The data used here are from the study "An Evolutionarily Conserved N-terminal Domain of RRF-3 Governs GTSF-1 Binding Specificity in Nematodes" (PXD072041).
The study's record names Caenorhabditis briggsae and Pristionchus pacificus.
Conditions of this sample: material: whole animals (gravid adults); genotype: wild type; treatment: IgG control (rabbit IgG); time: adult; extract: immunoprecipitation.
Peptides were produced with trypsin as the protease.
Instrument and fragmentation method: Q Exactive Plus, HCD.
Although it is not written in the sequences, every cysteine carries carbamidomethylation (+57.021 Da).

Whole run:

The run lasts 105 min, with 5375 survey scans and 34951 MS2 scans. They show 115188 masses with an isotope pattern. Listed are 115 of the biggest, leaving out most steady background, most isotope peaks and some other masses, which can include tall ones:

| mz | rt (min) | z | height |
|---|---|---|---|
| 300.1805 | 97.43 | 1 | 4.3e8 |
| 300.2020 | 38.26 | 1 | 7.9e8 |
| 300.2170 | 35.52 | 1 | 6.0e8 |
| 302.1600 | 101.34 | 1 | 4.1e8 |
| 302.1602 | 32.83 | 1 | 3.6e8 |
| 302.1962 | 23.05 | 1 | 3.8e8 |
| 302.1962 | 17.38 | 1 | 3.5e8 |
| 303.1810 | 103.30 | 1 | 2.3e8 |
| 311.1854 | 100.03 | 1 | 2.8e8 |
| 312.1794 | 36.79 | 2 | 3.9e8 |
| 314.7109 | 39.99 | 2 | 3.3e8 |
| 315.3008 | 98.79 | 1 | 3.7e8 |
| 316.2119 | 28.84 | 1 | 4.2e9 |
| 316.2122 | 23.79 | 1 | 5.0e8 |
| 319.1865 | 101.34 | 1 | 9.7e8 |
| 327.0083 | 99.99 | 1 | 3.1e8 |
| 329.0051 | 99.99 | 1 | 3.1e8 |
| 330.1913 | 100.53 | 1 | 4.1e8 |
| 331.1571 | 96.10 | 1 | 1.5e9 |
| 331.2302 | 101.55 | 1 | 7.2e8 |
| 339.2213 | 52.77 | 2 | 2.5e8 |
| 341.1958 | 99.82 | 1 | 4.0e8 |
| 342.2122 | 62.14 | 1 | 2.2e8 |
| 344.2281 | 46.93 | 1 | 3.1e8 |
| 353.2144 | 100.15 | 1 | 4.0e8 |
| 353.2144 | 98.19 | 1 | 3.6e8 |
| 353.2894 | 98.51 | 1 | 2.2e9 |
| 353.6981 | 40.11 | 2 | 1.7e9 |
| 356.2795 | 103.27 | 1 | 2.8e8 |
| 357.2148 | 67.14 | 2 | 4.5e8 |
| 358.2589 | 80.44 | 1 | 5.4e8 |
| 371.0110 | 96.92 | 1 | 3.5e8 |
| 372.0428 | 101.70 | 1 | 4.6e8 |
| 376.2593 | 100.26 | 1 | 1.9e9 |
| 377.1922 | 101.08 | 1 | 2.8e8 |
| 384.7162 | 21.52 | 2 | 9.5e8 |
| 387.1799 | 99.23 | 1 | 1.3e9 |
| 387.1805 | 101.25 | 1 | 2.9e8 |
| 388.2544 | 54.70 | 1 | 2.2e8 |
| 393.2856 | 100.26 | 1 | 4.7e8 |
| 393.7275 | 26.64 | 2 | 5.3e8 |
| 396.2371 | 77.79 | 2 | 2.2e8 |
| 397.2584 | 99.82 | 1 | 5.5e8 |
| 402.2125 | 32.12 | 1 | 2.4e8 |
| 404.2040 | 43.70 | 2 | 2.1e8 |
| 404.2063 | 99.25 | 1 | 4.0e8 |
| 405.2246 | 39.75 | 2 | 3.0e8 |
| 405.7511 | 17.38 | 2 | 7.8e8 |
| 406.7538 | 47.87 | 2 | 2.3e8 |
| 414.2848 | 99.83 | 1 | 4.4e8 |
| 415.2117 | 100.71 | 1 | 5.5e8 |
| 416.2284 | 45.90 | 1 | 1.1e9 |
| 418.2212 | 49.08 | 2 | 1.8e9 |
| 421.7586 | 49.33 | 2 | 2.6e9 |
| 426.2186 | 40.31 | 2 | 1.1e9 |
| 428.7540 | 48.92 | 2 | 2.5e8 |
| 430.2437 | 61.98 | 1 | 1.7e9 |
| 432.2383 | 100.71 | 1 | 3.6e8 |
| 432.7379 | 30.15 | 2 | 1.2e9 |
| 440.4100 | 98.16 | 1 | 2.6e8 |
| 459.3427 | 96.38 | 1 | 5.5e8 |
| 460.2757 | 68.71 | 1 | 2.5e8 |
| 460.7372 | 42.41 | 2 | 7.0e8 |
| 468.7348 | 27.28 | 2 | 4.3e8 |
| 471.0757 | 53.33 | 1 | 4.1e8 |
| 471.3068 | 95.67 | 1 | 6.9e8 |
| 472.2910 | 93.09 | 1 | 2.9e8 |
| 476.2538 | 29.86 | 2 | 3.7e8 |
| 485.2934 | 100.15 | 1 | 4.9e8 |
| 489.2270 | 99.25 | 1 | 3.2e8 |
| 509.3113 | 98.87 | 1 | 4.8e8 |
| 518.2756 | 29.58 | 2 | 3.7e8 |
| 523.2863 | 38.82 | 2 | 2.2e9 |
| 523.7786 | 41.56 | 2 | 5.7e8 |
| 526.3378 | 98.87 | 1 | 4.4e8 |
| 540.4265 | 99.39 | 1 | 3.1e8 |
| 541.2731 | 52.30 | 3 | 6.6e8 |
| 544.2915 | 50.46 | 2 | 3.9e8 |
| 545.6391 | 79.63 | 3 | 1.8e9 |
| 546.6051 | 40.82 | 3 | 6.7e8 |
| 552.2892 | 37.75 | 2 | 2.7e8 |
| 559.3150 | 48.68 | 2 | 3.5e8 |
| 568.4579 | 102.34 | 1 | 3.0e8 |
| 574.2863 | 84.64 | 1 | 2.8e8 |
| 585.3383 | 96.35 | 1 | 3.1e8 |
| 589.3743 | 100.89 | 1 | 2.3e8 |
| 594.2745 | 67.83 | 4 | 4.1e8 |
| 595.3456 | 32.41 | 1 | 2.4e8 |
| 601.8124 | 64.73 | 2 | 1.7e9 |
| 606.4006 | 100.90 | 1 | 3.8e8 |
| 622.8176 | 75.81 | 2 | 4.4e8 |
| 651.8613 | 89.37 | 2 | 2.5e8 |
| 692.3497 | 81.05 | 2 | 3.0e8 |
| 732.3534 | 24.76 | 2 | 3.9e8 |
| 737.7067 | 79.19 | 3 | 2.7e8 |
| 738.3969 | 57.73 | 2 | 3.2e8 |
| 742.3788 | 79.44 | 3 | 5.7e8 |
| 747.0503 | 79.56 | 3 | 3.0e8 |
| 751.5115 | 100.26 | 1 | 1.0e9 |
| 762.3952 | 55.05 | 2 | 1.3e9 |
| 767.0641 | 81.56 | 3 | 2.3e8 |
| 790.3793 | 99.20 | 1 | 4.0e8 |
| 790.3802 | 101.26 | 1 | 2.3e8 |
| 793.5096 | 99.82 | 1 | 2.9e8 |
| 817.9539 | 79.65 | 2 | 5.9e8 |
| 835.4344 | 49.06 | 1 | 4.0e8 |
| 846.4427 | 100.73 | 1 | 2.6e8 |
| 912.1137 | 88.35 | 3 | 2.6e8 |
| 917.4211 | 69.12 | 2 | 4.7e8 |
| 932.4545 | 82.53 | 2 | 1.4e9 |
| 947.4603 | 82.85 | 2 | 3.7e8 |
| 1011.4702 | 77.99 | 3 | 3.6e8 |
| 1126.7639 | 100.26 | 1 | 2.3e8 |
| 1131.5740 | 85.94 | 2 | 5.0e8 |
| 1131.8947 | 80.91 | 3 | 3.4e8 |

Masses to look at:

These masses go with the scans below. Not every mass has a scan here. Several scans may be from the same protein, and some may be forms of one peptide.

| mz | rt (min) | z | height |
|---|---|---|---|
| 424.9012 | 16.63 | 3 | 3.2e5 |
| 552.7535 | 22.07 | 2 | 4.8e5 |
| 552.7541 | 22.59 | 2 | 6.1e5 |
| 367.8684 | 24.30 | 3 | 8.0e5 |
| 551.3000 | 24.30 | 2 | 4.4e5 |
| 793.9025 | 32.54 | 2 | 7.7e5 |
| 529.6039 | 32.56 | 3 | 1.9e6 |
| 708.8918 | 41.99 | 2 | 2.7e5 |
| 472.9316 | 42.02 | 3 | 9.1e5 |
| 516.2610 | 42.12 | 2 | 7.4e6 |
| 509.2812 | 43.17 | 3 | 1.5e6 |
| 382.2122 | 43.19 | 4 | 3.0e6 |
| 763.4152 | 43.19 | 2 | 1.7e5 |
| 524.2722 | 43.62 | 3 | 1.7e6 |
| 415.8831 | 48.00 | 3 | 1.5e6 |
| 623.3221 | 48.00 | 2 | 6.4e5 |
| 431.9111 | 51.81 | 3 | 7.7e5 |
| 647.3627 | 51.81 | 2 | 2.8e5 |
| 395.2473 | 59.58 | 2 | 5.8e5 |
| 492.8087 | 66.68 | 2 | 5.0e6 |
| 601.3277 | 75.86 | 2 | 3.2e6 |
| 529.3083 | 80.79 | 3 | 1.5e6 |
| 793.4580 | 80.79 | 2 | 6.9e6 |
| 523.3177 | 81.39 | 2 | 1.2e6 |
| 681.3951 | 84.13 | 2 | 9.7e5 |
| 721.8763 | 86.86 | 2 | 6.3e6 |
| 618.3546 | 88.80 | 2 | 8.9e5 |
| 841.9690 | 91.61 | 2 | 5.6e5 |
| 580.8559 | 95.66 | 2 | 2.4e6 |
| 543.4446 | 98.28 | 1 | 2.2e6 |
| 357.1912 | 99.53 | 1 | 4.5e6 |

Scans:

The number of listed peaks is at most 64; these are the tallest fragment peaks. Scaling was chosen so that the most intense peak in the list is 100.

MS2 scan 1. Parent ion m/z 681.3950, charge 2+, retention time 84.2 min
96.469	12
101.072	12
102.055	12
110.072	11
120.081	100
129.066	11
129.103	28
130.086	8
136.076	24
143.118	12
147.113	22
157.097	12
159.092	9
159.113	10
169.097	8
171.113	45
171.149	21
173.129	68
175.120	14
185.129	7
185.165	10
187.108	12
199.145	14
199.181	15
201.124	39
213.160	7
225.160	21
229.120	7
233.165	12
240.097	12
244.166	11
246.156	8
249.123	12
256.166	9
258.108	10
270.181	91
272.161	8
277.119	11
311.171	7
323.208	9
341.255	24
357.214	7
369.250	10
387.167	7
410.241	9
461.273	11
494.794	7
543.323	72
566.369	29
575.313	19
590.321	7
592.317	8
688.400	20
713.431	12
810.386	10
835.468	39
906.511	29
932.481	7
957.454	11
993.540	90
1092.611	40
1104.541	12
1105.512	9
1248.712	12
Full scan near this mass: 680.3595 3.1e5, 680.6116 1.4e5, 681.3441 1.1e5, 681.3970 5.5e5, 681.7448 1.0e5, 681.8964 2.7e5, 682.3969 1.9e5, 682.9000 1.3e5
Ions assigned:
* 147.113 = y(1)
* 461.273 = y(4)
* 575.313 = y(5)
* 688.400 = y(6)
* 835.468 = y(7)
* 906.511 = y(8)
* 993.540 = y(9)
* 1092.611 = y(10)
* 171.113 = b(2)
* 270.181 = b(3)
* 369.250 = b(4)
* 129.103 = y(1)-H2O
* 130.086 = y(1)-NH3
* 357.214 = y(3)-NH3
* 143.118 = a(2)
* 341.255 = a(4)
* 157.097 = internal GV
* 159.113 = internal VS-CO
* 169.097 = internal VS-H2O
* 171.149 = internal VV-CO
* 187.108 = internal VS
* 199.145 = internal VV
* 256.166 = internal GVV
* 120.081 = F immonium
Putative peptide: IGVVSAFINSNLK
Estimated probability: 99%
Runners-up: nothing close
Protein: L-glutamine amidohydrolase (WBGene00107185, A0A2A6C653, Pristionchus pacificus)

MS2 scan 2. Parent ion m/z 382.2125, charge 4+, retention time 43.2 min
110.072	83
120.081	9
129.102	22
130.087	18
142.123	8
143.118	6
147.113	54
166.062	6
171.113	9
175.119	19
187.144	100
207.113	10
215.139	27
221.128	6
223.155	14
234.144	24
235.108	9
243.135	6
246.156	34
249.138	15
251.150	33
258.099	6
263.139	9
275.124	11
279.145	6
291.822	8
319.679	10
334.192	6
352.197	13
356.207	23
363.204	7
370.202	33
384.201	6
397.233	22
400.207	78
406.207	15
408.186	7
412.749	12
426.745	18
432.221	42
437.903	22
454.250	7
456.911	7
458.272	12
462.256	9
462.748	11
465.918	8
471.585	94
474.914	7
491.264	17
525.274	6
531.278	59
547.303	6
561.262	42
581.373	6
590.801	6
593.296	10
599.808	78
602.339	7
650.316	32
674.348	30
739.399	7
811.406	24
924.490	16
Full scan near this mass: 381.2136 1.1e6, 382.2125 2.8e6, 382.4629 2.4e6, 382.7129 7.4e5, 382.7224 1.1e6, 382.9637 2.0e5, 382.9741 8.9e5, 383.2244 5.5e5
Ions assigned:
* 175.119 = y(1)
* 246.156 = y(2)
* 432.221 = y(4)
* 561.262 = y(5)
* 674.348 = y(6)
* 811.406 = y(7)
* 406.207 = y(7)(2+)
* 924.490 = y(8)
* 462.748 = y(8)(2+)
* 531.278 = y(9)(2+)
* 599.808 = y(10)(2+)
* 400.207 = y(10)(3+)
* 437.903 = y(11)(3+)
* 471.585 = y(12)(3+)
* 215.139 = b(2)
* 602.339 = b(5)
* 426.745 = b(7)(2+)
* 590.801 = y(10)-H2O(2+)
* 187.144 = a(2)
* 223.155 = internal LH-CO
* 243.135 = internal LE
* 251.150 = internal LH
* 275.124 = internal HH
* 352.197 = internal TLH
* 110.072 = H immonium
Putative peptide: ITLHHLHLEGEAR
Estimated probability: 99%
Runners-up: nothing close
Protein: Acetyl-CoA deacylase (WBGene00114723, A0A2A6B447, Pristionchus pacificus)

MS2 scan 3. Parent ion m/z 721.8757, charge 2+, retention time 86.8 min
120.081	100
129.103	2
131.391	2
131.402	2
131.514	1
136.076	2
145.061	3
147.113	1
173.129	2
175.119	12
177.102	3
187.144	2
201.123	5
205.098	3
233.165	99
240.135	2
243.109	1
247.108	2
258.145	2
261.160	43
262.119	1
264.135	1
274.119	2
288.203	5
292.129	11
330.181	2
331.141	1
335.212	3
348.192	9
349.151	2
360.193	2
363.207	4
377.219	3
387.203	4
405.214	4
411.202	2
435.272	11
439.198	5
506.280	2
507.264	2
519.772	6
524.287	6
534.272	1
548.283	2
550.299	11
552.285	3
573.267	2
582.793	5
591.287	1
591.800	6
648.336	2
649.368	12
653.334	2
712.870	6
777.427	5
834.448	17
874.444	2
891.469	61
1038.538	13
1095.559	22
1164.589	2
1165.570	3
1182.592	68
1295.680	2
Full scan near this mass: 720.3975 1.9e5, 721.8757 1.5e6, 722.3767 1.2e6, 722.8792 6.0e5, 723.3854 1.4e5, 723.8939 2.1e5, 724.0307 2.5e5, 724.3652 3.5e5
Ions assigned:
* 175.119 = y(1)
* 288.203 = y(2)
* 435.272 = y(3)
* 550.299 = y(4)
* 649.368 = y(5)
* 777.427 = y(6)
* 834.448 = y(7)
* 891.469 = y(8)
* 1038.538 = y(9)
* 519.772 = y(9)(2+)
* 1095.559 = y(10)
* 548.283 = y(10)(2+)
* 1182.592 = y(11)
* 591.800 = y(11)(2+)
* 1295.680 = y(12)
* 648.336 = y(12)(2+)
* 261.160 = b(2)
* 348.192 = b(3)
* 405.214 = b(4)
* 552.285 = b(5)
* 874.444 = y(8)-NH3
* 1164.589 = y(11)-H2O
* 1165.570 = y(11)-NH3
* 582.793 = y(11)-H2O(2+)
* 330.181 = b(3)-H2O
* 387.203 = b(4)-H2O
* 534.272 = b(5)-H2O
* 591.287 = b(6)-H2O
* 233.165 = a(2)
* 377.219 = a(4)
* 524.287 = a(5)
* 712.870 = prec-H2O(2+)
* 145.061 = internal SG
* 173.129 = internal LS-CO
* 177.102 = internal GF-CO
* 201.123 = internal LS
* 205.098 = internal GF
* 240.135 = internal LSG-H2O
* 243.109 = internal GGQ
* 258.145 = internal LSG
* 262.119 = internal GFG
* 274.119 = internal SGF-H2O
* 292.129 = internal SGF
* 349.151 = internal SGFG
* 120.081 = F immonium
Putative peptide: FLSGFGGQVDFLR
Estimated probability: 95%
Runners-up: nothing close
Protein: Acetyl-CoA deacylase (WBGene00114723, A0A2A6B447, Pristionchus pacificus)

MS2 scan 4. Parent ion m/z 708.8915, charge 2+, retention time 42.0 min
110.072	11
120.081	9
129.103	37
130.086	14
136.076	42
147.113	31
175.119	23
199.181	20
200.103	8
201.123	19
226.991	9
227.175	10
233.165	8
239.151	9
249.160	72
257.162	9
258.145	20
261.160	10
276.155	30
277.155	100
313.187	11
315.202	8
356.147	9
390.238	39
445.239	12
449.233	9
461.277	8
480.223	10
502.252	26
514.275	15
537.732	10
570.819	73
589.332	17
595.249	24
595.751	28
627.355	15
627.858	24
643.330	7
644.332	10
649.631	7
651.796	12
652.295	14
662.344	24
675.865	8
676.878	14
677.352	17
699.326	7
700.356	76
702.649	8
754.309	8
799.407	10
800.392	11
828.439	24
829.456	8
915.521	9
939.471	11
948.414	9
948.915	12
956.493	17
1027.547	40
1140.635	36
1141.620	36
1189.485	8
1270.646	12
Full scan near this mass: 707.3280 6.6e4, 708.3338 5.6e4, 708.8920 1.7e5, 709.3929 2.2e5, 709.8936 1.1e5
Ions assigned:
* 147.113 = y(1)
* 276.155 = y(2)
* 502.252 = y(4)
* 700.356 = y(6)
* 828.439 = y(7)
* 956.493 = y(8)
* 1027.547 = y(9)
* 514.275 = y(9)(2+)
* 1140.635 = y(10)
* 570.819 = y(10)(2+)
* 627.355 = y(11)(2+)
* 277.155 = b(2)
* 390.238 = b(3)
* 461.277 = b(4)
* 589.332 = b(5)
* 915.521 = b(8)
* 1141.620 = b(10)
* 1270.646 = b(11)
* 129.103 = y(1)-H2O
* 130.086 = y(1)-NH3
* 258.145 = y(2)-H2O
* 939.471 = y(8)-NH3
* 249.160 = a(2)
* 199.181 = internal LL-CO
* 200.103 = internal AQ
* 227.175 = internal LL
* 257.162 = internal QK
* 313.187 = internal LAQ
* 356.147 = internal PEE
* 136.076 = Y immonium
Putative peptide: YLLAQKPTPEEK
Estimated probability: 99%
Runners-up: nothing close
Protein: L-glutamine amidohydrolase (WBGene00107185, A0A2A6C653, Pristionchus pacificus)

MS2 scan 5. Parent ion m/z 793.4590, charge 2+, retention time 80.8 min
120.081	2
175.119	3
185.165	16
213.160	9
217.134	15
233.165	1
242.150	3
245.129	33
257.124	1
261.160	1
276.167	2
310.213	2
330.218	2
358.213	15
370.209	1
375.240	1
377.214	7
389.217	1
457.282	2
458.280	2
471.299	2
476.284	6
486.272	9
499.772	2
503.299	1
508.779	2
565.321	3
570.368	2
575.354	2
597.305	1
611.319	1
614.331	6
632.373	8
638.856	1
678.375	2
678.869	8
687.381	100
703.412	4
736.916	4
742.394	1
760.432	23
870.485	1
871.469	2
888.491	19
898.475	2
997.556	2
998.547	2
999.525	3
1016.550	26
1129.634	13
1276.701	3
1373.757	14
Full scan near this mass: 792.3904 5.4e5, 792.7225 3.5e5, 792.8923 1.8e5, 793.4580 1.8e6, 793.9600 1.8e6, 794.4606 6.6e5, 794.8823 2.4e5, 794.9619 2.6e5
Ions assigned:
* 175.119 = y(1)
* 276.167 = y(2)
* 377.214 = y(3)
* 476.284 = y(4)
* 575.354 = y(5)
* 632.373 = y(6)
* 703.412 = y(7)
* 760.432 = y(8)
* 888.491 = y(9)
* 1016.550 = y(10)
* 508.779 = y(10)(2+)
* 1129.634 = y(11)
* 565.321 = y(11)(2+)
* 1276.701 = y(12)
* 638.856 = y(12)(2+)
* 1373.757 = y(13)
* 687.381 = y(13)(2+)
* 736.916 = y(14)(2+)
* 213.160 = b(2)
* 310.213 = b(3)
* 457.282 = b(4)
* 570.368 = b(5)
* 870.485 = y(9)-H2O
* 871.469 = y(9)-NH3
* 998.547 = y(10)-H2O
* 999.525 = y(10)-NH3
* 499.772 = y(10)-H2O(2+)
* 678.375 = y(13)-H2O(2+)
* 678.869 = y(13)-NH3(2+)
* 185.165 = a(2)
* 217.134 = internal PF-CO
* 233.165 = internal FI-CO
* 242.150 = internal IQ
* 245.129 = internal PF
* 257.124 = internal QQ
* 261.160 = internal FI
* 358.213 = internal PFI
* 370.209 = internal IQQ
* 389.217 = internal FIQ
* 486.272 = internal PFIQ
* 614.331 = internal PFIQQ
* 120.081 = F immonium
Putative peptide: IVPFIQQGAGVVTTR
Estimated probability: 99%
Runners-up: nothing close
Protein: Acetyl-CoA deacylase (WBGene00114723, A0A2A6B447, Pristionchus pacificus)

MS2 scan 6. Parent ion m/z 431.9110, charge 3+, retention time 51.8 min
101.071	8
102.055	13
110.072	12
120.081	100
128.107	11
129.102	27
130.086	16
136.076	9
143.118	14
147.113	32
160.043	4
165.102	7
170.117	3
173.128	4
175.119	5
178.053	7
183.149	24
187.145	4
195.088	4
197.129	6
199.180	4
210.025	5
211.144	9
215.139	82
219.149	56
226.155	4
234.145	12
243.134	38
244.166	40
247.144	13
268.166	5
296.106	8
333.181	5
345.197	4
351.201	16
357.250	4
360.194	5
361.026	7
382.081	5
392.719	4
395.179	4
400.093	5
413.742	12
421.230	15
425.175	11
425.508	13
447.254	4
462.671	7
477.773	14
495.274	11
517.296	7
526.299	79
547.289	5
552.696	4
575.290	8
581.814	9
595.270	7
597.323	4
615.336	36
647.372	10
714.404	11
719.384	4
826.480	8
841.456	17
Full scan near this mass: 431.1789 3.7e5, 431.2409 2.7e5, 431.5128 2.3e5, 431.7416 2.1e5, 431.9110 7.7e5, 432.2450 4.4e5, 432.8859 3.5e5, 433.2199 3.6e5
Ions assigned:
* 147.113 = y(1)
* 234.145 = y(2)
* 447.254 = y(4)
* 647.372 = y(6)
* 392.719 = y(7)(2+)
* 841.456 = y(8)
* 421.230 = y(8)(2+)
* 477.773 = y(9)(2+)
* 526.299 = y(10)(2+)
* 351.201 = y(10)(3+)
* 243.134 = b(2)
* 129.102 = y(1)-H2O
* 130.086 = y(1)-NH3
* 517.296 = y(10)-H2O(2+)
* 581.814 = y(11)-H2O(2+)
* 215.139 = a(2)
* 268.166 = internal PLG
* 102.055 = E immonium
* 110.072 = H immonium
Putative peptide: LEPLGHSINVSK
Estimated probability: 99%
Runners-up: nothing close
Protein: L-glutamine amidohydrolase (WBGene00107185, A0A2A6C653, Pristionchus pacificus)

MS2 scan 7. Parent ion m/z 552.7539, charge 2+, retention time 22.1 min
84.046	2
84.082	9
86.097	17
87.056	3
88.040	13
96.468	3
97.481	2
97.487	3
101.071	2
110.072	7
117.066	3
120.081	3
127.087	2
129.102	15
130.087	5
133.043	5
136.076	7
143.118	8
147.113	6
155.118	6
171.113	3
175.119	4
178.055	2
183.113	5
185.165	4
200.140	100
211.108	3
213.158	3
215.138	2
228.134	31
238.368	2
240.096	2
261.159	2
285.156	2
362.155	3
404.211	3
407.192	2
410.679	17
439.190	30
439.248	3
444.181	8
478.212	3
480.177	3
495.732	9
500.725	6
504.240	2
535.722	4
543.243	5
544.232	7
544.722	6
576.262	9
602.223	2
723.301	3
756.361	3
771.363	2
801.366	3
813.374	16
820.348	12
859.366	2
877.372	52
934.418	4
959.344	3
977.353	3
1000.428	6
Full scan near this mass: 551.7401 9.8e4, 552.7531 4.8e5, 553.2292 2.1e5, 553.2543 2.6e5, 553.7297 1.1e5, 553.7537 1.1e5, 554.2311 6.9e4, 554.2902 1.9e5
Ions assigned:
* 147.113 = y(1)
* 404.211 = y(3)
* 576.262 = y(5)
* 723.301 = y(6)
* 362.155 = y(6)(2+)
* 820.348 = y(7)
* 410.679 = y(7)(2+)
* 877.372 = y(8)
* 439.190 = y(8)(2+)
* 495.732 = y(9)(2+)
* 228.134 = b(2)
* 285.156 = b(3)
* 129.102 = y(1)-H2O
* 130.087 = y(1)-NH3
* 813.374 = y(8)-CH4SO
* 859.366 = y(8)-H2O
* 407.192 = y(8)-CH4SO(2+)
* 211.108 = b(2)-NH3
* 87.056 = a(1)
* 200.140 = a(2)
* 143.118 = internal IG-CO
* 171.113 = internal IG
* 84.046 = E-H2O immonium
* 84.082 = K-NH3 immonium
* 86.097 = L/I immonium
* 88.040 = D immonium
* 101.071 = Q immonium
Putative peptide: NIGPM(+15.99)GDQEK
Estimated probability: 99%
Runners-up: nothing close
Protein: Acetyl-CoA deacylase (WBGene00114723, A0A2A6B447, Pristionchus pacificus)

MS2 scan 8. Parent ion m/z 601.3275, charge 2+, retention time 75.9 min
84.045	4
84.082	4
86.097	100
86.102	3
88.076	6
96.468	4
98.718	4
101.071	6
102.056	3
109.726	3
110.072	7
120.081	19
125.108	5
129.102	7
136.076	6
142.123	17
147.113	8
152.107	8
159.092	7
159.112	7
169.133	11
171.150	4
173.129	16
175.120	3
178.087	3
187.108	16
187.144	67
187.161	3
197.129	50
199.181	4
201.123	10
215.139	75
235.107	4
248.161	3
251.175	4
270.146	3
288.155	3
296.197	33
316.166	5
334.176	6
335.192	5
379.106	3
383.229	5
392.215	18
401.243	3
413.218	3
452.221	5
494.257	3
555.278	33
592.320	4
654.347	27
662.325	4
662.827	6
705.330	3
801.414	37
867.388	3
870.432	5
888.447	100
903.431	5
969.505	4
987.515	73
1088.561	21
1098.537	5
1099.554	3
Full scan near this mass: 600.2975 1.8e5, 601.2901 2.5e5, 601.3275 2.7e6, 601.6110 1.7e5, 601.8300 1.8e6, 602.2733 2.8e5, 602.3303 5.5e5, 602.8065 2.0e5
Ions assigned:
* 147.113 = y(1)
* 248.161 = y(2)
* 335.192 = y(3)
* 392.215 = y(4)
* 555.278 = y(5)
* 654.347 = y(6)
* 801.414 = y(7)
* 888.447 = y(8)
* 987.515 = y(9)
* 494.257 = y(9)(2+)
* 1088.561 = y(10)
* 215.139 = b(2)
* 401.243 = b(4)
* 129.102 = y(1)-H2O
* 870.432 = y(8)-H2O
* 969.505 = y(9)-H2O
* 197.129 = b(2)-H2O
* 296.197 = b(3)-H2O
* 383.229 = b(4)-H2O
* 187.144 = a(2)
* 592.320 = prec-H2O(2+)
* 159.112 = internal VS-CO
* 173.129 = internal TV-CO
* 187.108 = internal VS
* 201.123 = internal TV
* 235.107 = internal SF
* 270.146 = internal TVS-H2O
* 288.155 = internal TVS
* 316.166 = internal VSF-H2O
* 334.176 = internal VSF
* 84.082 = K-NH3 immonium
* 86.097 = L/I immonium
* 120.081 = F immonium
* 136.076 = Y immonium
Putative peptide: LTVSFVYGSTK
Estimated probability: 99%
Runners-up: nothing close
Protein: Acetyl-CoA deacylase (WBGene00114723, A0A2A6B447, Pristionchus pacificus)

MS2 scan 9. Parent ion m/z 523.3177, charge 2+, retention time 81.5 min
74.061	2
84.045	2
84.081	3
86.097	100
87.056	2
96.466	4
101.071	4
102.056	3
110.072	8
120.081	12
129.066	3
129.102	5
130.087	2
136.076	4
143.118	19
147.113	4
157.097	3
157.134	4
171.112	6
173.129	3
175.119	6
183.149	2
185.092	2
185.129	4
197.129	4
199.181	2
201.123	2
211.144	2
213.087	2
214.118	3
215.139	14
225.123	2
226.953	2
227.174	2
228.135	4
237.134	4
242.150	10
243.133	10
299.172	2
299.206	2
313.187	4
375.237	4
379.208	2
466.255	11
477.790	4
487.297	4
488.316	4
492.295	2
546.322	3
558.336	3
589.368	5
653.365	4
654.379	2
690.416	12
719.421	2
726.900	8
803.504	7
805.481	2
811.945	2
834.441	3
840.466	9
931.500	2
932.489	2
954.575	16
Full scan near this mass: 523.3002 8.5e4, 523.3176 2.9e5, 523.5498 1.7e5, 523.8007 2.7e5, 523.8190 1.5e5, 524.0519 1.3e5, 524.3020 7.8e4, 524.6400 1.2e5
Ions assigned:
* 175.119 = y(1)
* 375.237 = y(3)
* 488.316 = y(4)
* 589.368 = y(5)
* 690.416 = y(6)
* 803.504 = y(7)
* 243.133 = b(2)
* 225.123 = b(2)-H2O
* 102.056 = a(1)
* 215.139 = a(2)
* 173.129 = internal LS-CO
* 199.181 = internal LI-CO
* 201.123 = internal LS
* 227.174 = internal LI
* 74.061 = T immonium
* 84.045 = E-H2O immonium
* 86.097 = L/I immonium
Putative peptide: ELITTILSR
Estimated probability: 99%
Runners-up: nothing close
Protein: AP complex subunit sigma (WBGene00098957, A0A454XP50, Pristionchus pacificus)

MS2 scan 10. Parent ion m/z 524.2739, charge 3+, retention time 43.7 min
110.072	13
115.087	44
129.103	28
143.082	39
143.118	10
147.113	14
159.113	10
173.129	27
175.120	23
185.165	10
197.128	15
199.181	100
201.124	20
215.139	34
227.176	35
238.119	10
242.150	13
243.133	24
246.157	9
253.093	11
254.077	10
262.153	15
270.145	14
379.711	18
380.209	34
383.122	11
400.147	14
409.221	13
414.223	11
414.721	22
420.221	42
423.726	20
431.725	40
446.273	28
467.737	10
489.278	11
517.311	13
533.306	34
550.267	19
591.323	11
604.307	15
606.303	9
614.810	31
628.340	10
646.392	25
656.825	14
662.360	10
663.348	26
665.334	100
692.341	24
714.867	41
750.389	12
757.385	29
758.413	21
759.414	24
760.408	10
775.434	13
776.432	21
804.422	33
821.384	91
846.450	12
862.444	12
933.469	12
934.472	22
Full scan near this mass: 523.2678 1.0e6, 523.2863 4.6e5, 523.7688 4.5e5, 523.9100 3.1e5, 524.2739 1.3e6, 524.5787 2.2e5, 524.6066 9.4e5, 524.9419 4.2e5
Ions assigned:
* 147.113 = y(1)
* 550.267 = y(5)
* 663.348 = y(6)
* 776.432 = y(7)
* 614.810 = y(11)(2+)
* 665.334 = y(12)(2+)
* 714.867 = y(13)(2+)
* 750.389 = y(14)(2+)
* 143.082 = b(2)
* 242.150 = b(3)
* 129.103 = y(1)-H2O
* 238.119 = y(4)-H2O(2+)
* 759.414 = y(7)-NH3
* 379.711 = y(7)-H2O(2+)
* 380.209 = y(7)-NH3(2+)
* 606.303 = y(11)-NH3(2+)
* 656.825 = y(12)-NH3(2+)
* 115.087 = a(2)
* 110.072 = H immonium
Putative peptide: AAVTNSNHIIGMTNK
Estimated probability: 99%
Runners-up: nothing close
Protein: Acetyl-CoA deacylase (WBGene00114723, A0A2A6B447, Pristionchus pacificus)

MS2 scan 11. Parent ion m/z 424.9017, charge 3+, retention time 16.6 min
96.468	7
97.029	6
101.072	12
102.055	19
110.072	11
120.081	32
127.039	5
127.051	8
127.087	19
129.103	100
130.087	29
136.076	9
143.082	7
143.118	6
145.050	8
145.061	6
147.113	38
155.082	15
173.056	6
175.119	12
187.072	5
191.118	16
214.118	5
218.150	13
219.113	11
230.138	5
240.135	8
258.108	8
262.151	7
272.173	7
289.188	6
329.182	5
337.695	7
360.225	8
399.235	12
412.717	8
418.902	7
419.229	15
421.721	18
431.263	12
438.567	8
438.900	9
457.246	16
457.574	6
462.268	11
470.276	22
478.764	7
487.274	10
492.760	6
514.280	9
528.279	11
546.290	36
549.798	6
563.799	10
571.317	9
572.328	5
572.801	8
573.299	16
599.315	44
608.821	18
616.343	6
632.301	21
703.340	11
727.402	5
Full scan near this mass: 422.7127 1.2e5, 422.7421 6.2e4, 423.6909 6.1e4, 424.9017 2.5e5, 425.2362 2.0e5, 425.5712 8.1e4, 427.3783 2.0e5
Ions assigned:
* 147.113 = y(1)
* 218.150 = y(2)
* 289.188 = y(3)
* 360.225 = y(4)
* 431.263 = y(5)
* 546.290 = y(6)
* 337.695 = y(7)(2+)
* 399.235 = b(3)
* 470.276 = b(4)
* 599.315 = b(5)
* 421.721 = b(7)(2+)
* 457.246 = b(8)(2+)
* 492.760 = b(9)(2+)
* 528.279 = b(10)(2+)
* 563.799 = b(11)(2+)
* 129.103 = y(1)-H2O
* 130.087 = y(1)-NH3
* 329.182 = y(7)-NH3(2+)
* 549.798 = y(11)-H2O(2+)
* 127.087 = b(2)-NH3(2+)
* 191.118 = b(3)-H2O(2+)
* 412.717 = b(7)-H2O(2+)
* 571.317 = a(5)
* 418.902 = prec-H2O(3+)
* 419.229 = prec-NH3(3+)
* 143.082 = internal AA
* 187.072 = internal DA
* 214.118 = internal AAA
* 258.108 = internal DAA
* 102.055 = E immonium
Putative peptide: RLEAEKDAAAAK
Estimated probability: 99%
Runners-up: nothing close
Protein: Lst-3 (WBGene00205029, A0A2A6CB81, Pristionchus pacificus)

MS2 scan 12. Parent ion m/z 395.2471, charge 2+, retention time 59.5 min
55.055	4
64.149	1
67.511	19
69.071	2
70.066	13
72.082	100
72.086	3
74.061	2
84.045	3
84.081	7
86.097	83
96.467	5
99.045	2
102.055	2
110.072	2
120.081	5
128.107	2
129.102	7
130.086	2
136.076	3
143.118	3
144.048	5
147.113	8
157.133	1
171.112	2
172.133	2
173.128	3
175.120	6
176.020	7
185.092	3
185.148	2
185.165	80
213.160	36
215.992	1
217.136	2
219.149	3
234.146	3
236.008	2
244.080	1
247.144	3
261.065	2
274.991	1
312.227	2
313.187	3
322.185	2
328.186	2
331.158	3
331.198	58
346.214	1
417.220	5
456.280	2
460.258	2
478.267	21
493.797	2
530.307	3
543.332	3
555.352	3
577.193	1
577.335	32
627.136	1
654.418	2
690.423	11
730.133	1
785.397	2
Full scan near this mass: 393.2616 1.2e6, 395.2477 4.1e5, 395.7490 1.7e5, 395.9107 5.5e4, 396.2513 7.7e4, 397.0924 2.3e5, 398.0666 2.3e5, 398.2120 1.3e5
Ions assigned:
* 147.113 = y(1)
* 234.146 = y(2)
* 331.198 = y(3)
* 478.267 = y(4)
* 577.335 = y(5)
* 690.423 = y(6)
* 213.160 = b(2)
* 312.227 = b(3)
* 129.102 = y(1)-H2O
* 130.086 = y(1)-NH3
* 313.187 = y(3)-H2O
* 460.258 = y(4)-H2O
* 185.165 = a(2)
* 185.092 = internal PS
* 219.149 = internal VF-CO
* 247.144 = internal VF
* 70.066 = P immonium
* 72.082 = V immonium
* 84.081 = K-NH3 immonium
* 86.097 = L/I immonium
* 120.081 = F immonium
Putative peptide: VLVFPSK
Estimated probability: 99%
Runners-up: nothing close
Protein: Lst-3 (WBGene00205029, A0A2A6CB81, Pristionchus pacificus)

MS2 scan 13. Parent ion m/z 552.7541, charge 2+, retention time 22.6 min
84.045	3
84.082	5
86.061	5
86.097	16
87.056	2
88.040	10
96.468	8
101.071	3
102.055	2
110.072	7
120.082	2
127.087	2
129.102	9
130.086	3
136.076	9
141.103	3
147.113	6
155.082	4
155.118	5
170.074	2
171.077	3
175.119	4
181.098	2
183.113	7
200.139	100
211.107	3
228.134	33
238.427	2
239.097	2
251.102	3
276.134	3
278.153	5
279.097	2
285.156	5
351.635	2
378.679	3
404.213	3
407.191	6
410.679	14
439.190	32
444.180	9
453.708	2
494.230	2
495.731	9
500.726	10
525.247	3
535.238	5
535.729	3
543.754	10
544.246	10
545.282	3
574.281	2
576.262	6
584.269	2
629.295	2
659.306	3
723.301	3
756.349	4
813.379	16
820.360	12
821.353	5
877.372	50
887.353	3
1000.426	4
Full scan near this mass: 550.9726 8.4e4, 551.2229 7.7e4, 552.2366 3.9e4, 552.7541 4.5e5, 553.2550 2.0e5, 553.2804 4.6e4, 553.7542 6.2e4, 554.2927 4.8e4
The same precursor as scan 7 and at about the same time. The peaks in common include scan 7's y(3), y(5), y(6), y(7), y(7)(2+), y(8), y(8)(2+) and y(9)(2+).
Ions assigned:
* 147.113 = y(1)
* 404.213 = y(3)
* 576.262 = y(5)
* 723.301 = y(6)
* 820.360 = y(7)
* 410.679 = y(7)(2+)
* 877.372 = y(8)
* 439.190 = y(8)(2+)
* 495.731 = y(9)(2+)
* 228.134 = b(2)
* 285.156 = b(3)
* 129.102 = y(1)-H2O
* 130.086 = y(1)-NH3
* 756.349 = y(7)-CH4SO
* 378.679 = y(7)-CH4SO(2+)
* 813.379 = y(8)-CH4SO
* 407.191 = y(8)-CH4SO(2+)
* 211.107 = b(2)-NH3
* 87.056 = a(1)
* 200.139 = a(2)
* 543.754 = prec-H2O(2+)
* 544.246 = prec-NH3(2+)
* 127.087 = internal GP-CO
* 155.082 = internal GP
* 84.045 = E-H2O immonium
* 84.082 = K-NH3 immonium
* 86.097 = L/I immonium
* 88.040 = D immonium
* 101.071 = Q immonium
* 102.055 = E immonium
Putative peptide: NIGPM(+15.99)GDQEK
Estimated probability: 99%
Runners-up: nothing close
Protein: Acetyl-CoA deacylase (WBGene00114723, A0A2A6B447, Pristionchus pacificus)

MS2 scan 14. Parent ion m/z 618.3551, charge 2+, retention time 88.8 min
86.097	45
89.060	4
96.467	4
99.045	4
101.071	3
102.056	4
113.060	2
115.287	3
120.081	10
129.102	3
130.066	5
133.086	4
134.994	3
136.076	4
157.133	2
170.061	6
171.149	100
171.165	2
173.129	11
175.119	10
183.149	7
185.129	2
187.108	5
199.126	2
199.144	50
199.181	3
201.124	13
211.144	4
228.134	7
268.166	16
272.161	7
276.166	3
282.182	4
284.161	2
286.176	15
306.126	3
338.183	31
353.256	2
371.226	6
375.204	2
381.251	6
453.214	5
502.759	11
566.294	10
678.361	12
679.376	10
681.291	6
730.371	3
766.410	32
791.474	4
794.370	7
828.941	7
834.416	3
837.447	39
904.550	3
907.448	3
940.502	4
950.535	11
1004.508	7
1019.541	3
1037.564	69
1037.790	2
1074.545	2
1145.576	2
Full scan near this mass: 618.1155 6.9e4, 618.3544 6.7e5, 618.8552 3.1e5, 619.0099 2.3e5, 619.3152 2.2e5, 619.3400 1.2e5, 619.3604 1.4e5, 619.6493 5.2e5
Ions assigned:
* 175.119 = y(1)
* 338.183 = y(2)
* 453.214 = y(3)
* 566.294 = y(4)
* 679.376 = y(5)
* 766.410 = y(6)
* 837.447 = y(7)
* 950.535 = y(8)
* 1037.564 = y(9)
* 199.144 = b(2)
* 286.176 = b(3)
* 268.166 = b(3)-H2O
* 381.251 = b(4)-H2O
* 171.149 = a(2)
* 157.133 = internal LA-CO
* 173.129 = internal SL-CO
* 185.129 = internal LA
* 187.108 = internal VS
* 201.124 = internal SL
* 272.161 = internal SLA
* 86.097 = L/I immonium
* 136.076 = Y immonium
Putative peptide: VVSLASLLDYR
Estimated probability: 99%
Runners-up: nothing close
Protein: Lst-3 (WBGene00205029, A0A2A6CB81, Pristionchus pacificus)

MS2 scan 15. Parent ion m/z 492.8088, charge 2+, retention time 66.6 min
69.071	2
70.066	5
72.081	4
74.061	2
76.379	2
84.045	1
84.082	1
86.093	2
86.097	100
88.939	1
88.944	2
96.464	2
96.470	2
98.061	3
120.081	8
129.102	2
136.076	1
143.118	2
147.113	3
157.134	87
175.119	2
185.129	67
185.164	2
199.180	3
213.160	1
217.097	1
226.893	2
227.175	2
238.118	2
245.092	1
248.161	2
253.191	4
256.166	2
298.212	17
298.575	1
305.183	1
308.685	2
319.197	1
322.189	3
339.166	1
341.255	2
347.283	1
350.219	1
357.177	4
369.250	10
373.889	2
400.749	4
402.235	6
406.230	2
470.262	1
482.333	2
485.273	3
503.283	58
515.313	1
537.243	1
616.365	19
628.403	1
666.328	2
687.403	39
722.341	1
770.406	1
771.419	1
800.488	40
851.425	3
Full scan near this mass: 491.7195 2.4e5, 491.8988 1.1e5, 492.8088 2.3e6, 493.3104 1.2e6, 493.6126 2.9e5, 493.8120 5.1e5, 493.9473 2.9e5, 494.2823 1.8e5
Ions assigned:
* 147.113 = y(1)
* 248.161 = y(2)
* 319.197 = y(3)
* 406.230 = y(4)
* 503.283 = y(5)
* 616.365 = y(6)
* 308.685 = y(6)(2+)
* 687.403 = y(7)
* 800.488 = y(8)
* 400.749 = y(8)(2+)
* 185.129 = b(2)
* 298.212 = b(3)
* 369.250 = b(4)
* 482.333 = b(5)
* 129.102 = y(1)-H2O
* 485.273 = y(5)-H2O
* 157.134 = a(2)
* 341.255 = a(4)
* 199.180 = internal II-CO
* 227.175 = internal II
* 357.177 = internal PSAT
* 70.066 = P immonium
* 74.061 = T immonium
* 84.082 = K-NH3 immonium
* 86.097 = L/I immonium
Putative peptide: AIIAIPSATK
Estimated probability: 99%
Runners-up: nothing close
Protein: Acetyl-CoA deacylase (WBGene00114723, A0A2A6B447, Pristionchus pacificus)

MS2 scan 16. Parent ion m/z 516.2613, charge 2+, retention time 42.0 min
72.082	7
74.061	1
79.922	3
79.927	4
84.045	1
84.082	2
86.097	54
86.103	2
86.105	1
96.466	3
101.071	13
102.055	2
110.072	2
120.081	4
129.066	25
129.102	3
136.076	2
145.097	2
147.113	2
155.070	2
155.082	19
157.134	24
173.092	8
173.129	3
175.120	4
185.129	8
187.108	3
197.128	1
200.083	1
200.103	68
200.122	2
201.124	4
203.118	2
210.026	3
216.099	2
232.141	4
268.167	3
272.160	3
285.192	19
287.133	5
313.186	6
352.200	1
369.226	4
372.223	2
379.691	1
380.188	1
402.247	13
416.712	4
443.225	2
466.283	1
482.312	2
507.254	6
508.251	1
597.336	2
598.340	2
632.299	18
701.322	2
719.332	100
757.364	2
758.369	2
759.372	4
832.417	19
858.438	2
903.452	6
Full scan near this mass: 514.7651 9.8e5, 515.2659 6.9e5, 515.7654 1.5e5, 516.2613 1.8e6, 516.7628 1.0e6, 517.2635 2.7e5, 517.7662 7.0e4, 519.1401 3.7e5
Ions assigned:
* 175.120 = y(1)
* 232.141 = y(2)
* 402.247 = y(4)
* 632.299 = y(6)
* 719.332 = y(7)
* 832.417 = y(8)
* 416.712 = y(8)(2+)
* 903.452 = y(9)
* 129.066 = b(2)
* 200.103 = b(3)
* 313.186 = b(4)
* 701.322 = y(7)-H2O
* 443.225 = y(9)-H2O(2+)
* 101.071 = a(2)
* 285.192 = a(4)
* 507.254 = prec-H2O(2+)
* 157.134 = internal AI-CO
* 173.129 = internal IS-CO
* 185.129 = internal AI
* 201.124 = internal IS
* 86.097 = L/I immonium
Putative peptide: GAAISDDGLGR
Estimated probability: 99%
Runners-up: nothing close
Protein: Acetyl-CoA deacylase (WBGene00114723, A0A2A6B447, Pristionchus pacificus)
Probable second peptide in the scan: TAVCDIPPR (2+), giving b(2) 173.092, b(3) 272.160, y(3) 369.226, y(4) 482.312, y(5) 597.336, y(6) 757.364

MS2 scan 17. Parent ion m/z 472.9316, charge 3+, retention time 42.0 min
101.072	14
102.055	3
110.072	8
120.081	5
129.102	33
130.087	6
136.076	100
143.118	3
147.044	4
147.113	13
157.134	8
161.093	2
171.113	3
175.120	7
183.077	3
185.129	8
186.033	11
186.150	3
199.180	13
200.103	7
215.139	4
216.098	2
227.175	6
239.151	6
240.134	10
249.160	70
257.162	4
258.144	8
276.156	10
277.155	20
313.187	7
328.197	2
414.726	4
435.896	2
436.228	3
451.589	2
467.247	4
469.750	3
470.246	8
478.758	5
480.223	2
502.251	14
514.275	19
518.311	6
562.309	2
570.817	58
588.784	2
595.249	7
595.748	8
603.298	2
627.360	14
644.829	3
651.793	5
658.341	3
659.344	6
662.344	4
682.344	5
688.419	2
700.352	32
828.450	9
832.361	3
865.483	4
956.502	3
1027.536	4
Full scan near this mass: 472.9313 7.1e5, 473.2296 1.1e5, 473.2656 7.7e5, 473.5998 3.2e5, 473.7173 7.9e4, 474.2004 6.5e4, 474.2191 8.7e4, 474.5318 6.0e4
The same neutral mass as scan 4, at another charge and at about the same time. Recurring here: scan 4's y(4), y(6), y(7), y(8), y(9), y(9)(2+), y(10)(2+) and y(11)(2+).
Ions assigned:
* 147.113 = y(1)
* 276.156 = y(2)
* 502.251 = y(4)
* 603.298 = y(5)
* 700.352 = y(6)
* 828.450 = y(7)
* 414.726 = y(7)(2+)
* 956.502 = y(8)
* 478.758 = y(8)(2+)
* 1027.536 = y(9)
* 514.275 = y(9)(2+)
* 570.817 = y(10)(2+)
* 627.360 = y(11)(2+)
* 277.155 = b(2)
* 129.102 = y(1)-H2O
* 130.087 = y(1)-NH3
* 258.144 = y(2)-H2O
* 682.344 = y(6)-H2O
* 469.750 = y(8)-H2O(2+)
* 470.246 = y(8)-NH3(2+)
* 562.309 = b(10)-H2O(2+)
* 249.160 = a(2)
* 157.134 = internal LA-CO
* 185.129 = internal LA
* 199.180 = internal LL-CO
* 200.103 = internal AQ
* 227.175 = internal LL
* 257.162 = internal QK
* 313.187 = internal LAQ
* 328.197 = internal AQK
* 101.072 = Q immonium
* 102.055 = E immonium
* 136.076 = Y immonium
Putative peptide: YLLAQKPTPEEK
Estimated probability: 99%
Runners-up: nothing close
Protein: L-glutamine amidohydrolase (WBGene00107185, A0A2A6C653, Pristionchus pacificus)

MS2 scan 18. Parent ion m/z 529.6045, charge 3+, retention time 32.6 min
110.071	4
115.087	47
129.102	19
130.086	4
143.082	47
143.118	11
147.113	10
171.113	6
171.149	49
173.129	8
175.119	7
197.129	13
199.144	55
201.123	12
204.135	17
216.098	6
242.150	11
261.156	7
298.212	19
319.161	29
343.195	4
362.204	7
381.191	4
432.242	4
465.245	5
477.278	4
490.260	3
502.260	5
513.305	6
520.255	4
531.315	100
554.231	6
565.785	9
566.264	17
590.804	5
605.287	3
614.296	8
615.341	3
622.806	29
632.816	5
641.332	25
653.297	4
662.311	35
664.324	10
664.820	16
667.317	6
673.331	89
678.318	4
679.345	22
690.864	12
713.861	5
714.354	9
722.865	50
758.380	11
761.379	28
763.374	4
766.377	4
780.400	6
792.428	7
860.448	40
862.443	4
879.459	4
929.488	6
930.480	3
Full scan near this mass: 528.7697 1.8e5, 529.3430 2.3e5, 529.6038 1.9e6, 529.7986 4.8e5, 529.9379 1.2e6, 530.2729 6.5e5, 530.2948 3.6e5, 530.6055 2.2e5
Against scan 10, this peptide measures about 15.99 Da heavier. The peaks in common include that scan's b(2), b(3) and y(1). Moved by the same mass, divided by the ion's charge: scan 10's y(5) to 566.264, y(6) to 679.345, y(7) to 792.428, y(11)(2+) to 622.806, y(12)(2+) to 673.331.
Ions assigned:
* 147.113 = y(1)
* 261.156 = y(2)
* 362.204 = y(3)
* 566.264 = y(5)
* 679.345 = y(6)
* 792.428 = y(7)
* 929.488 = y(8)
* 465.245 = y(8)(2+)
* 565.785 = y(10)(2+)
* 622.806 = y(11)(2+)
* 673.331 = y(12)(2+)
* 722.865 = y(13)(2+)
* 758.380 = y(14)(2+)
* 143.082 = b(2)
* 242.150 = b(3)
* 343.195 = b(4)
* 129.102 = y(1)-H2O
* 130.086 = y(1)-NH3
* 502.260 = y(5)-CH4SO
* 590.804 = y(11)-CH4SO(2+)
* 614.296 = y(11)-NH3(2+)
* 641.332 = y(12)-CH4SO(2+)
* 664.324 = y(12)-H2O(2+)
* 664.820 = y(12)-NH3(2+)
* 690.864 = y(13)-CH4SO(2+)
* 713.861 = y(13)-H2O(2+)
* 714.354 = y(13)-NH3(2+)
* 115.087 = a(2)
* 143.118 = internal AV-CO
* 171.113 = internal AV
* 173.129 = internal VT-CO
* 201.123 = internal VT
* 216.098 = internal TN
* 110.071 = H immonium
Putative peptide: AAVTNSNHIIGM(+15.99)TNK
Estimated probability: 99%
Runners-up: nothing close
Protein: Acetyl-CoA deacylase (WBGene00114723, A0A2A6B447, Pristionchus pacificus)
Probable second peptide in the scan: VVVVGDQSAGK (2+), giving b(2) 199.144, y(2) 204.135, b(3) 298.212, y(5) 490.260, y(6) 605.287, y(7) 662.311, y(8) 761.379, y(9) 860.448

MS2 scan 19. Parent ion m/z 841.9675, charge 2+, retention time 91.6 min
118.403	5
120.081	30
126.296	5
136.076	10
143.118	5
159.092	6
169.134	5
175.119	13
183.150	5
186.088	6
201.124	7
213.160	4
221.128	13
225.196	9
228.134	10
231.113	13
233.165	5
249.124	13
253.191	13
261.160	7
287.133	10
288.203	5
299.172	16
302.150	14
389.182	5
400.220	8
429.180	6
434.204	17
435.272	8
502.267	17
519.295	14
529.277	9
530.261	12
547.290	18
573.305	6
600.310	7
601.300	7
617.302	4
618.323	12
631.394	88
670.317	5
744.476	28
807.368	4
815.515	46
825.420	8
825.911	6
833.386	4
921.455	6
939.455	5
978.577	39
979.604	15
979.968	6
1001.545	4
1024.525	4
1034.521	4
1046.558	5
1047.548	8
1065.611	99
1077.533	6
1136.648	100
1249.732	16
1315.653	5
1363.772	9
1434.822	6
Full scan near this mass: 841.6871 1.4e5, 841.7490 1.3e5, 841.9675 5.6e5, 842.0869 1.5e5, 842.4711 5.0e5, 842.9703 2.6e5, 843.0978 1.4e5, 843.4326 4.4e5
Ions assigned:
* 175.119 = y(1)
* 288.203 = y(2)
* 435.272 = y(3)
* 631.394 = y(5)
* 744.476 = y(6)
* 815.515 = y(7)
* 978.577 = y(8)
* 1065.611 = y(9)
* 1136.648 = y(10)
* 1249.732 = y(11)
* 1363.772 = y(12)
* 1434.822 = y(13)
* 249.124 = b(2)
* 434.204 = b(4)
* 547.290 = b(5)
* 618.323 = b(6)
* 939.455 = b(9)
* 231.113 = b(2)-H2O
* 302.150 = b(3)-H2O
* 529.277 = b(5)-H2O
* 530.261 = b(5)-NH3
* 600.310 = b(6)-H2O
* 601.300 = b(6)-NH3
* 921.455 = b(9)-H2O
* 221.128 = a(2)
* 519.295 = a(5)
* 186.088 = internal AN
* 228.134 = internal NL
* 233.165 = internal FI-CO
* 261.160 = internal FI
* 287.133 = internal TAN
* 299.172 = internal ANL
* 400.220 = internal TANL
* 120.081 = F immonium
* 136.076 = Y immonium
Putative peptide: FTANLASYAIPVFIR
Estimated probability: 99%
Runners-up: nothing close
Protein: L-glutamine amidohydrolase (WBGene00107185, A0A2A6C653, Pristionchus pacificus)

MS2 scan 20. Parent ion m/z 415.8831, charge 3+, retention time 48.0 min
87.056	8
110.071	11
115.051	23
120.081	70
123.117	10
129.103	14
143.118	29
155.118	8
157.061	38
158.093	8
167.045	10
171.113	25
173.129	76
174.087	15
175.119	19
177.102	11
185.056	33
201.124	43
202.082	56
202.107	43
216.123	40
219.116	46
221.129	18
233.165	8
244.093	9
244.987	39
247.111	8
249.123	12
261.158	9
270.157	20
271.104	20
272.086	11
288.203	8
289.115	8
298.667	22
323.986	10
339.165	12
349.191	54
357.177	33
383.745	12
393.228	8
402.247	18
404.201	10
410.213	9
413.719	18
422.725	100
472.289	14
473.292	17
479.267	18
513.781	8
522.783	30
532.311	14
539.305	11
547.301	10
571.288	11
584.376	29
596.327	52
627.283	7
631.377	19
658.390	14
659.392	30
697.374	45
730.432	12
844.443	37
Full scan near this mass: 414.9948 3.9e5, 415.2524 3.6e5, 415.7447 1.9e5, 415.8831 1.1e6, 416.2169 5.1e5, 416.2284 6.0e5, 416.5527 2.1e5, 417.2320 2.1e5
Ions assigned:
* 175.119 = y(1)
* 288.203 = y(2)
* 402.247 = y(3)
* 539.305 = y(4)
* 270.157 = y(4)(2+)
* 596.327 = y(5)
* 298.667 = y(5)(2+)
* 697.374 = y(6)
* 349.191 = y(6)(2+)
* 844.443 = y(7)
* 422.725 = y(7)(2+)
* 479.267 = y(8)(2+)
* 522.783 = y(9)(2+)
* 202.082 = b(2)
* 289.115 = b(3)
* 158.093 = y(1)-NH3
* 413.719 = y(7)-H2O(2+)
* 513.781 = y(9)-H2O(2+)
* 571.288 = y(10)-NH3(2+)
* 185.056 = b(2)-NH3
* 271.104 = b(3)-H2O
* 272.086 = b(3)-NH3
* 174.087 = a(2)
* 173.129 = internal SL-CO
* 201.124 = internal SL
* 221.129 = internal FT-CO
* 233.165 = internal LF-CO
* 249.123 = internal FT
* 261.158 = internal LF
* 87.056 = N immonium
* 110.071 = H immonium
* 120.081 = F immonium
Putative peptide: SNSLFTGHNLR
Estimated probability: 99%
Runners-up: nothing close
Protein: Acetyl-CoA deacylase (WBGene00114723, A0A2A6B447, Pristionchus pacificus)

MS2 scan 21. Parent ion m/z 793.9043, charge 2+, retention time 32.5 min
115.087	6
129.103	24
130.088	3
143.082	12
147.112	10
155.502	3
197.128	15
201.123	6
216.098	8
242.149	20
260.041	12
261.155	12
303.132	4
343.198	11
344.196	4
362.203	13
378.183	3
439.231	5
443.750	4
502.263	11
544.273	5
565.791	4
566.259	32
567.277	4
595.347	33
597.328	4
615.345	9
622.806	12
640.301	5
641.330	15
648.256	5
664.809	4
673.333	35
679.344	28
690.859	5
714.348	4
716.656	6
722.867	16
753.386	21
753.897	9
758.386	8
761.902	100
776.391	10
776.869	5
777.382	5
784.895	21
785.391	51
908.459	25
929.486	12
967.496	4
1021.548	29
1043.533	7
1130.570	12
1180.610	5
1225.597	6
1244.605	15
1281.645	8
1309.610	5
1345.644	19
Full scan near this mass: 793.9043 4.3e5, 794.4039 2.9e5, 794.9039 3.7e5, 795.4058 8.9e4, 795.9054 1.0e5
Same neutral mass as scan 18, at another charge and at about the same time. The peaks in common include that scan's y(5), y(6), y(8), y(10)(2+), y(11)(2+), y(12)(2+), y(13)(2+) and y(14)(2+).
Ions assigned:
* 147.112 = y(1)
* 261.155 = y(2)
* 362.203 = y(3)
* 566.259 = y(5)
* 679.344 = y(6)
* 929.486 = y(8)
* 1043.533 = y(9)
* 1130.570 = y(10)
* 565.791 = y(10)(2+)
* 1244.605 = y(11)
* 622.806 = y(11)(2+)
* 1345.644 = y(12)
* 673.333 = y(12)(2+)
* 722.867 = y(13)(2+)
* 758.386 = y(14)(2+)
* 143.082 = b(2)
* 242.149 = b(3)
* 343.198 = b(4)
* 544.273 = b(6)
* 908.459 = b(9)
* 1021.548 = b(10)
* 1225.597 = b(12)
* 129.103 = y(1)-H2O
* 130.088 = y(1)-NH3
* 344.196 = y(3)-H2O
* 615.345 = y(6)-CH4SO
* 1180.610 = y(11)-CH4SO
* 641.330 = y(12)-CH4SO(2+)
* 664.809 = y(12)-NH3(2+)
* 714.348 = y(13)-NH3(2+)
* 439.231 = b(5)-H2O
* 640.301 = b(7)-H2O
* 502.263 = b(10)-H2O(2+)
* 1309.610 = b(13)-NH3
* 115.087 = a(2)
* 761.902 = prec-CH4SO(2+)
* 784.895 = prec-H2O(2+)
* 785.391 = prec-NH3(2+)
* 201.123 = internal VT
* 216.098 = internal TN
* 303.132 = internal TNS
Putative peptide: AAVTNSNHIIGM(+15.99)TNK
Estimated probability: 99%
Runners-up: nothing close
Protein: Acetyl-CoA deacylase (WBGene00114723, A0A2A6B447, Pristionchus pacificus)

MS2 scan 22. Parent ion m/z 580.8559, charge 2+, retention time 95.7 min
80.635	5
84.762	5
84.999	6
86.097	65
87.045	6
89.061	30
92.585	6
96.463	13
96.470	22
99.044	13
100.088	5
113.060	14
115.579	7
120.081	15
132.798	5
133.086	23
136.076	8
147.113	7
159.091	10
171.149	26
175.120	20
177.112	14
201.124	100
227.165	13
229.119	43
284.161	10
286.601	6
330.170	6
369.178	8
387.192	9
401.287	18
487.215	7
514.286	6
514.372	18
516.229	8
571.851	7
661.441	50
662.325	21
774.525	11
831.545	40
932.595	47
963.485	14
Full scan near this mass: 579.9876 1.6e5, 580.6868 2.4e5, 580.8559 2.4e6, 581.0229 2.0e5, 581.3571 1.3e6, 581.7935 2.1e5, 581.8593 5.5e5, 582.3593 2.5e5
Ions assigned:
* 175.120 = y(1)
* 401.287 = y(3)
* 514.372 = y(4)
* 661.441 = y(5)
* 774.525 = y(6)
* 831.545 = y(7)
* 932.595 = y(8)
* 229.119 = b(2)
* 330.170 = b(3)
* 387.192 = b(4)
* 369.178 = b(4)-H2O
* 201.124 = a(2)
* 571.851 = prec-H2O(2+)
* 86.097 = L/I immonium
* 120.081 = F immonium
Putative peptide: DLTGLFLLIR
Estimated probability: 99%
Runners-up: nothing close
Protein: L-glutamine amidohydrolase (WBGene00107185, A0A2A6C653, Pristionchus pacificus)

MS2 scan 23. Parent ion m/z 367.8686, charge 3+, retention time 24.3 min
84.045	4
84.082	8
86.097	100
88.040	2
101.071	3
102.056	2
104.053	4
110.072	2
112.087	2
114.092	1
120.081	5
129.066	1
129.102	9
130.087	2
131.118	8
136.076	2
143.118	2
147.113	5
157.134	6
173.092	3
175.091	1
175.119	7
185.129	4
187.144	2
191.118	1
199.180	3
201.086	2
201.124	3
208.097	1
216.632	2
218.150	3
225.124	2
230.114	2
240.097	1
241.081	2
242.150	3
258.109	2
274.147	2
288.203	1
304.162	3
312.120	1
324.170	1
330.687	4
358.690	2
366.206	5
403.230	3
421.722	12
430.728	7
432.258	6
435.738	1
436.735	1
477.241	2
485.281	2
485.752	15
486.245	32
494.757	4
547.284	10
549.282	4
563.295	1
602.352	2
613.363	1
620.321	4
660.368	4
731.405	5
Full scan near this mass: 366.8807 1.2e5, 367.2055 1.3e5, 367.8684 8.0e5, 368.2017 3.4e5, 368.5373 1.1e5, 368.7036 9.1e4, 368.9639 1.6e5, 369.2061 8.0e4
Ions assigned:
* 175.119 = y(1)
* 304.162 = y(2)
* 432.258 = y(3)
* 216.632 = y(3)(2+)
* 547.284 = y(4)
* 274.147 = y(4)(2+)
* 660.368 = y(5)
* 330.687 = y(5)(2+)
* 731.405 = y(6)
* 366.206 = y(6)(2+)
* 430.728 = y(7)(2+)
* 494.757 = y(8)(2+)
* 242.150 = b(2)
* 421.722 = y(7)-H2O(2+)
* 485.752 = y(8)-H2O(2+)
* 486.245 = y(8)-NH3(2+)
* 225.124 = b(2)-NH3
* 157.134 = internal AI-CO
* 173.092 = internal EA-CO
* 185.129 = internal AI
* 201.086 = internal EA
* 230.114 = internal QE-CO
* 240.097 = internal QE-H2O
* 258.109 = internal QE
* 84.045 = E-H2O immonium
* 84.082 = K-NH3 immonium
* 86.097 = L/I immonium
* 88.040 = D immonium
* 101.071 = Q immonium
* 102.056 = E immonium
* 112.087 = R-NH3 immonium
Putative peptide: LQEAIDKER
Estimated probability: 99%
Runners-up: nothing close
Protein: Lst-3 (WBGene00205029, A0A2A6CB81, Pristionchus pacificus)

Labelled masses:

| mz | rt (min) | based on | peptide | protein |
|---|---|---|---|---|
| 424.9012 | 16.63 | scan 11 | RLEAEKDAAAAK | Lst-3 (A0A2A6CB81) |
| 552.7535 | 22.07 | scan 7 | NIGPM(+15.99)GDQEK | Acetyl-CoA deacylase (A0A2A6B447) |
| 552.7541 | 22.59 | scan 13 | NIGPM(+15.99)GDQEK | Acetyl-CoA deacylase (A0A2A6B447) |
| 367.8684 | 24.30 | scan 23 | LQEAIDKER | Lst-3 (A0A2A6CB81) |
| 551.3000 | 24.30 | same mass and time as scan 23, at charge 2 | LQEAIDKER | Lst-3 (A0A2A6CB81) |
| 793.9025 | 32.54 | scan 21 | AAVTNSNHIIGM(+15.99)TNK | Acetyl-CoA deacylase (A0A2A6B447) |
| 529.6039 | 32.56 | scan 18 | AAVTNSNHIIGM(+15.99)TNK | Acetyl-CoA deacylase (A0A2A6B447) |
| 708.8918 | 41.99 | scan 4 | YLLAQKPTPEEK | L-glutamine amidohydrolase (A0A2A6C653) |
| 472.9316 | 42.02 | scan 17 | YLLAQKPTPEEK | L-glutamine amidohydrolase (A0A2A6C653) |
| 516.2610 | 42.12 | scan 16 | GAAISDDGLGR | Acetyl-CoA deacylase (A0A2A6B447) |
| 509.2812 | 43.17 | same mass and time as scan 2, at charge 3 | ITLHHLHLEGEAR | Acetyl-CoA deacylase (A0A2A6B447) |
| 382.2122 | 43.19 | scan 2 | ITLHHLHLEGEAR | Acetyl-CoA deacylase (A0A2A6B447) |
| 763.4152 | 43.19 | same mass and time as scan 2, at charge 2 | ITLHHLHLEGEAR | Acetyl-CoA deacylase (A0A2A6B447) |
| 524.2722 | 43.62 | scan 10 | AAVTNSNHIIGMTNK | Acetyl-CoA deacylase (A0A2A6B447) |
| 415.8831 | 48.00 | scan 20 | SNSLFTGHNLR | Acetyl-CoA deacylase (A0A2A6B447) |
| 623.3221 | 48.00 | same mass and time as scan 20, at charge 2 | SNSLFTGHNLR | Acetyl-CoA deacylase (A0A2A6B447) |
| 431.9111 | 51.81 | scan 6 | LEPLGHSINVSK | L-glutamine amidohydrolase (A0A2A6C653) |
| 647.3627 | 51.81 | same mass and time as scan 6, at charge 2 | LEPLGHSINVSK | L-glutamine amidohydrolase (A0A2A6C653) |
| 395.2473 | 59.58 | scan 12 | VLVFPSK | Lst-3 (A0A2A6CB81) |
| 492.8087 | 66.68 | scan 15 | AIIAIPSATK | Acetyl-CoA deacylase (A0A2A6B447) |
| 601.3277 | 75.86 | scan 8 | LTVSFVYGSTK | Acetyl-CoA deacylase (A0A2A6B447) |
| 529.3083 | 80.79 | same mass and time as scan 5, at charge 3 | IVPFIQQGAGVVTTR | Acetyl-CoA deacylase (A0A2A6B447) |
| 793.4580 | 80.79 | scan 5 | IVPFIQQGAGVVTTR | Acetyl-CoA deacylase (A0A2A6B447) |
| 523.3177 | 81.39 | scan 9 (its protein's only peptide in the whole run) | ELITTILSR | AP complex subunit sigma (A0A454XP50) (rests on one peptide) |
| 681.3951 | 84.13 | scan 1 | IGVVSAFINSNLK | L-glutamine amidohydrolase (A0A2A6C653) |
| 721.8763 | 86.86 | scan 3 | FLSGFGGQVDFLR | Acetyl-CoA deacylase (A0A2A6B447) |
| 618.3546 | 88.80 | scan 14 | VVSLASLLDYR | Lst-3 (A0A2A6CB81) |
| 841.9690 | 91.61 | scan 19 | FTANLASYAIPVFIR | L-glutamine amidohydrolase (A0A2A6C653) |
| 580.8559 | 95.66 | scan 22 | DLTGLFLLIR | L-glutamine amidohydrolase (A0A2A6C653) |
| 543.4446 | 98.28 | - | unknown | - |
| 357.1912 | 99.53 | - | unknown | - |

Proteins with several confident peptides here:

- Scans 1, 4, 6, 17, 19 and 22: 5 peptides of L-glutamine amidohydrolase (WBGene00107185, A0A2A6C653, Pristionchus pacificus). These scans cover residues 121-130, 218-242, 407-418 and 641-655 of its 1360 residues.
- Scans 2, 3, 5, 7, 8, 10, 13, 15, 16, 18, 20 and 21: 9 peptides of Acetyl-CoA deacylase (WBGene00114723, A0A2A6B447, Pristionchus pacificus). These scans cover residues 84-96, 108-118, 174-188, 219-228, 298-308, 363-396 and 402-416 of its 1136 residues.
- Scans 11, 12, 14 and 23: 4 peptides of Lst-3 (WBGene00205029, A0A2A6CB81, Pristionchus pacificus). These scans cover residues 691-699, 769-775, 786-796 and 1037-1048 of its 1212 residues.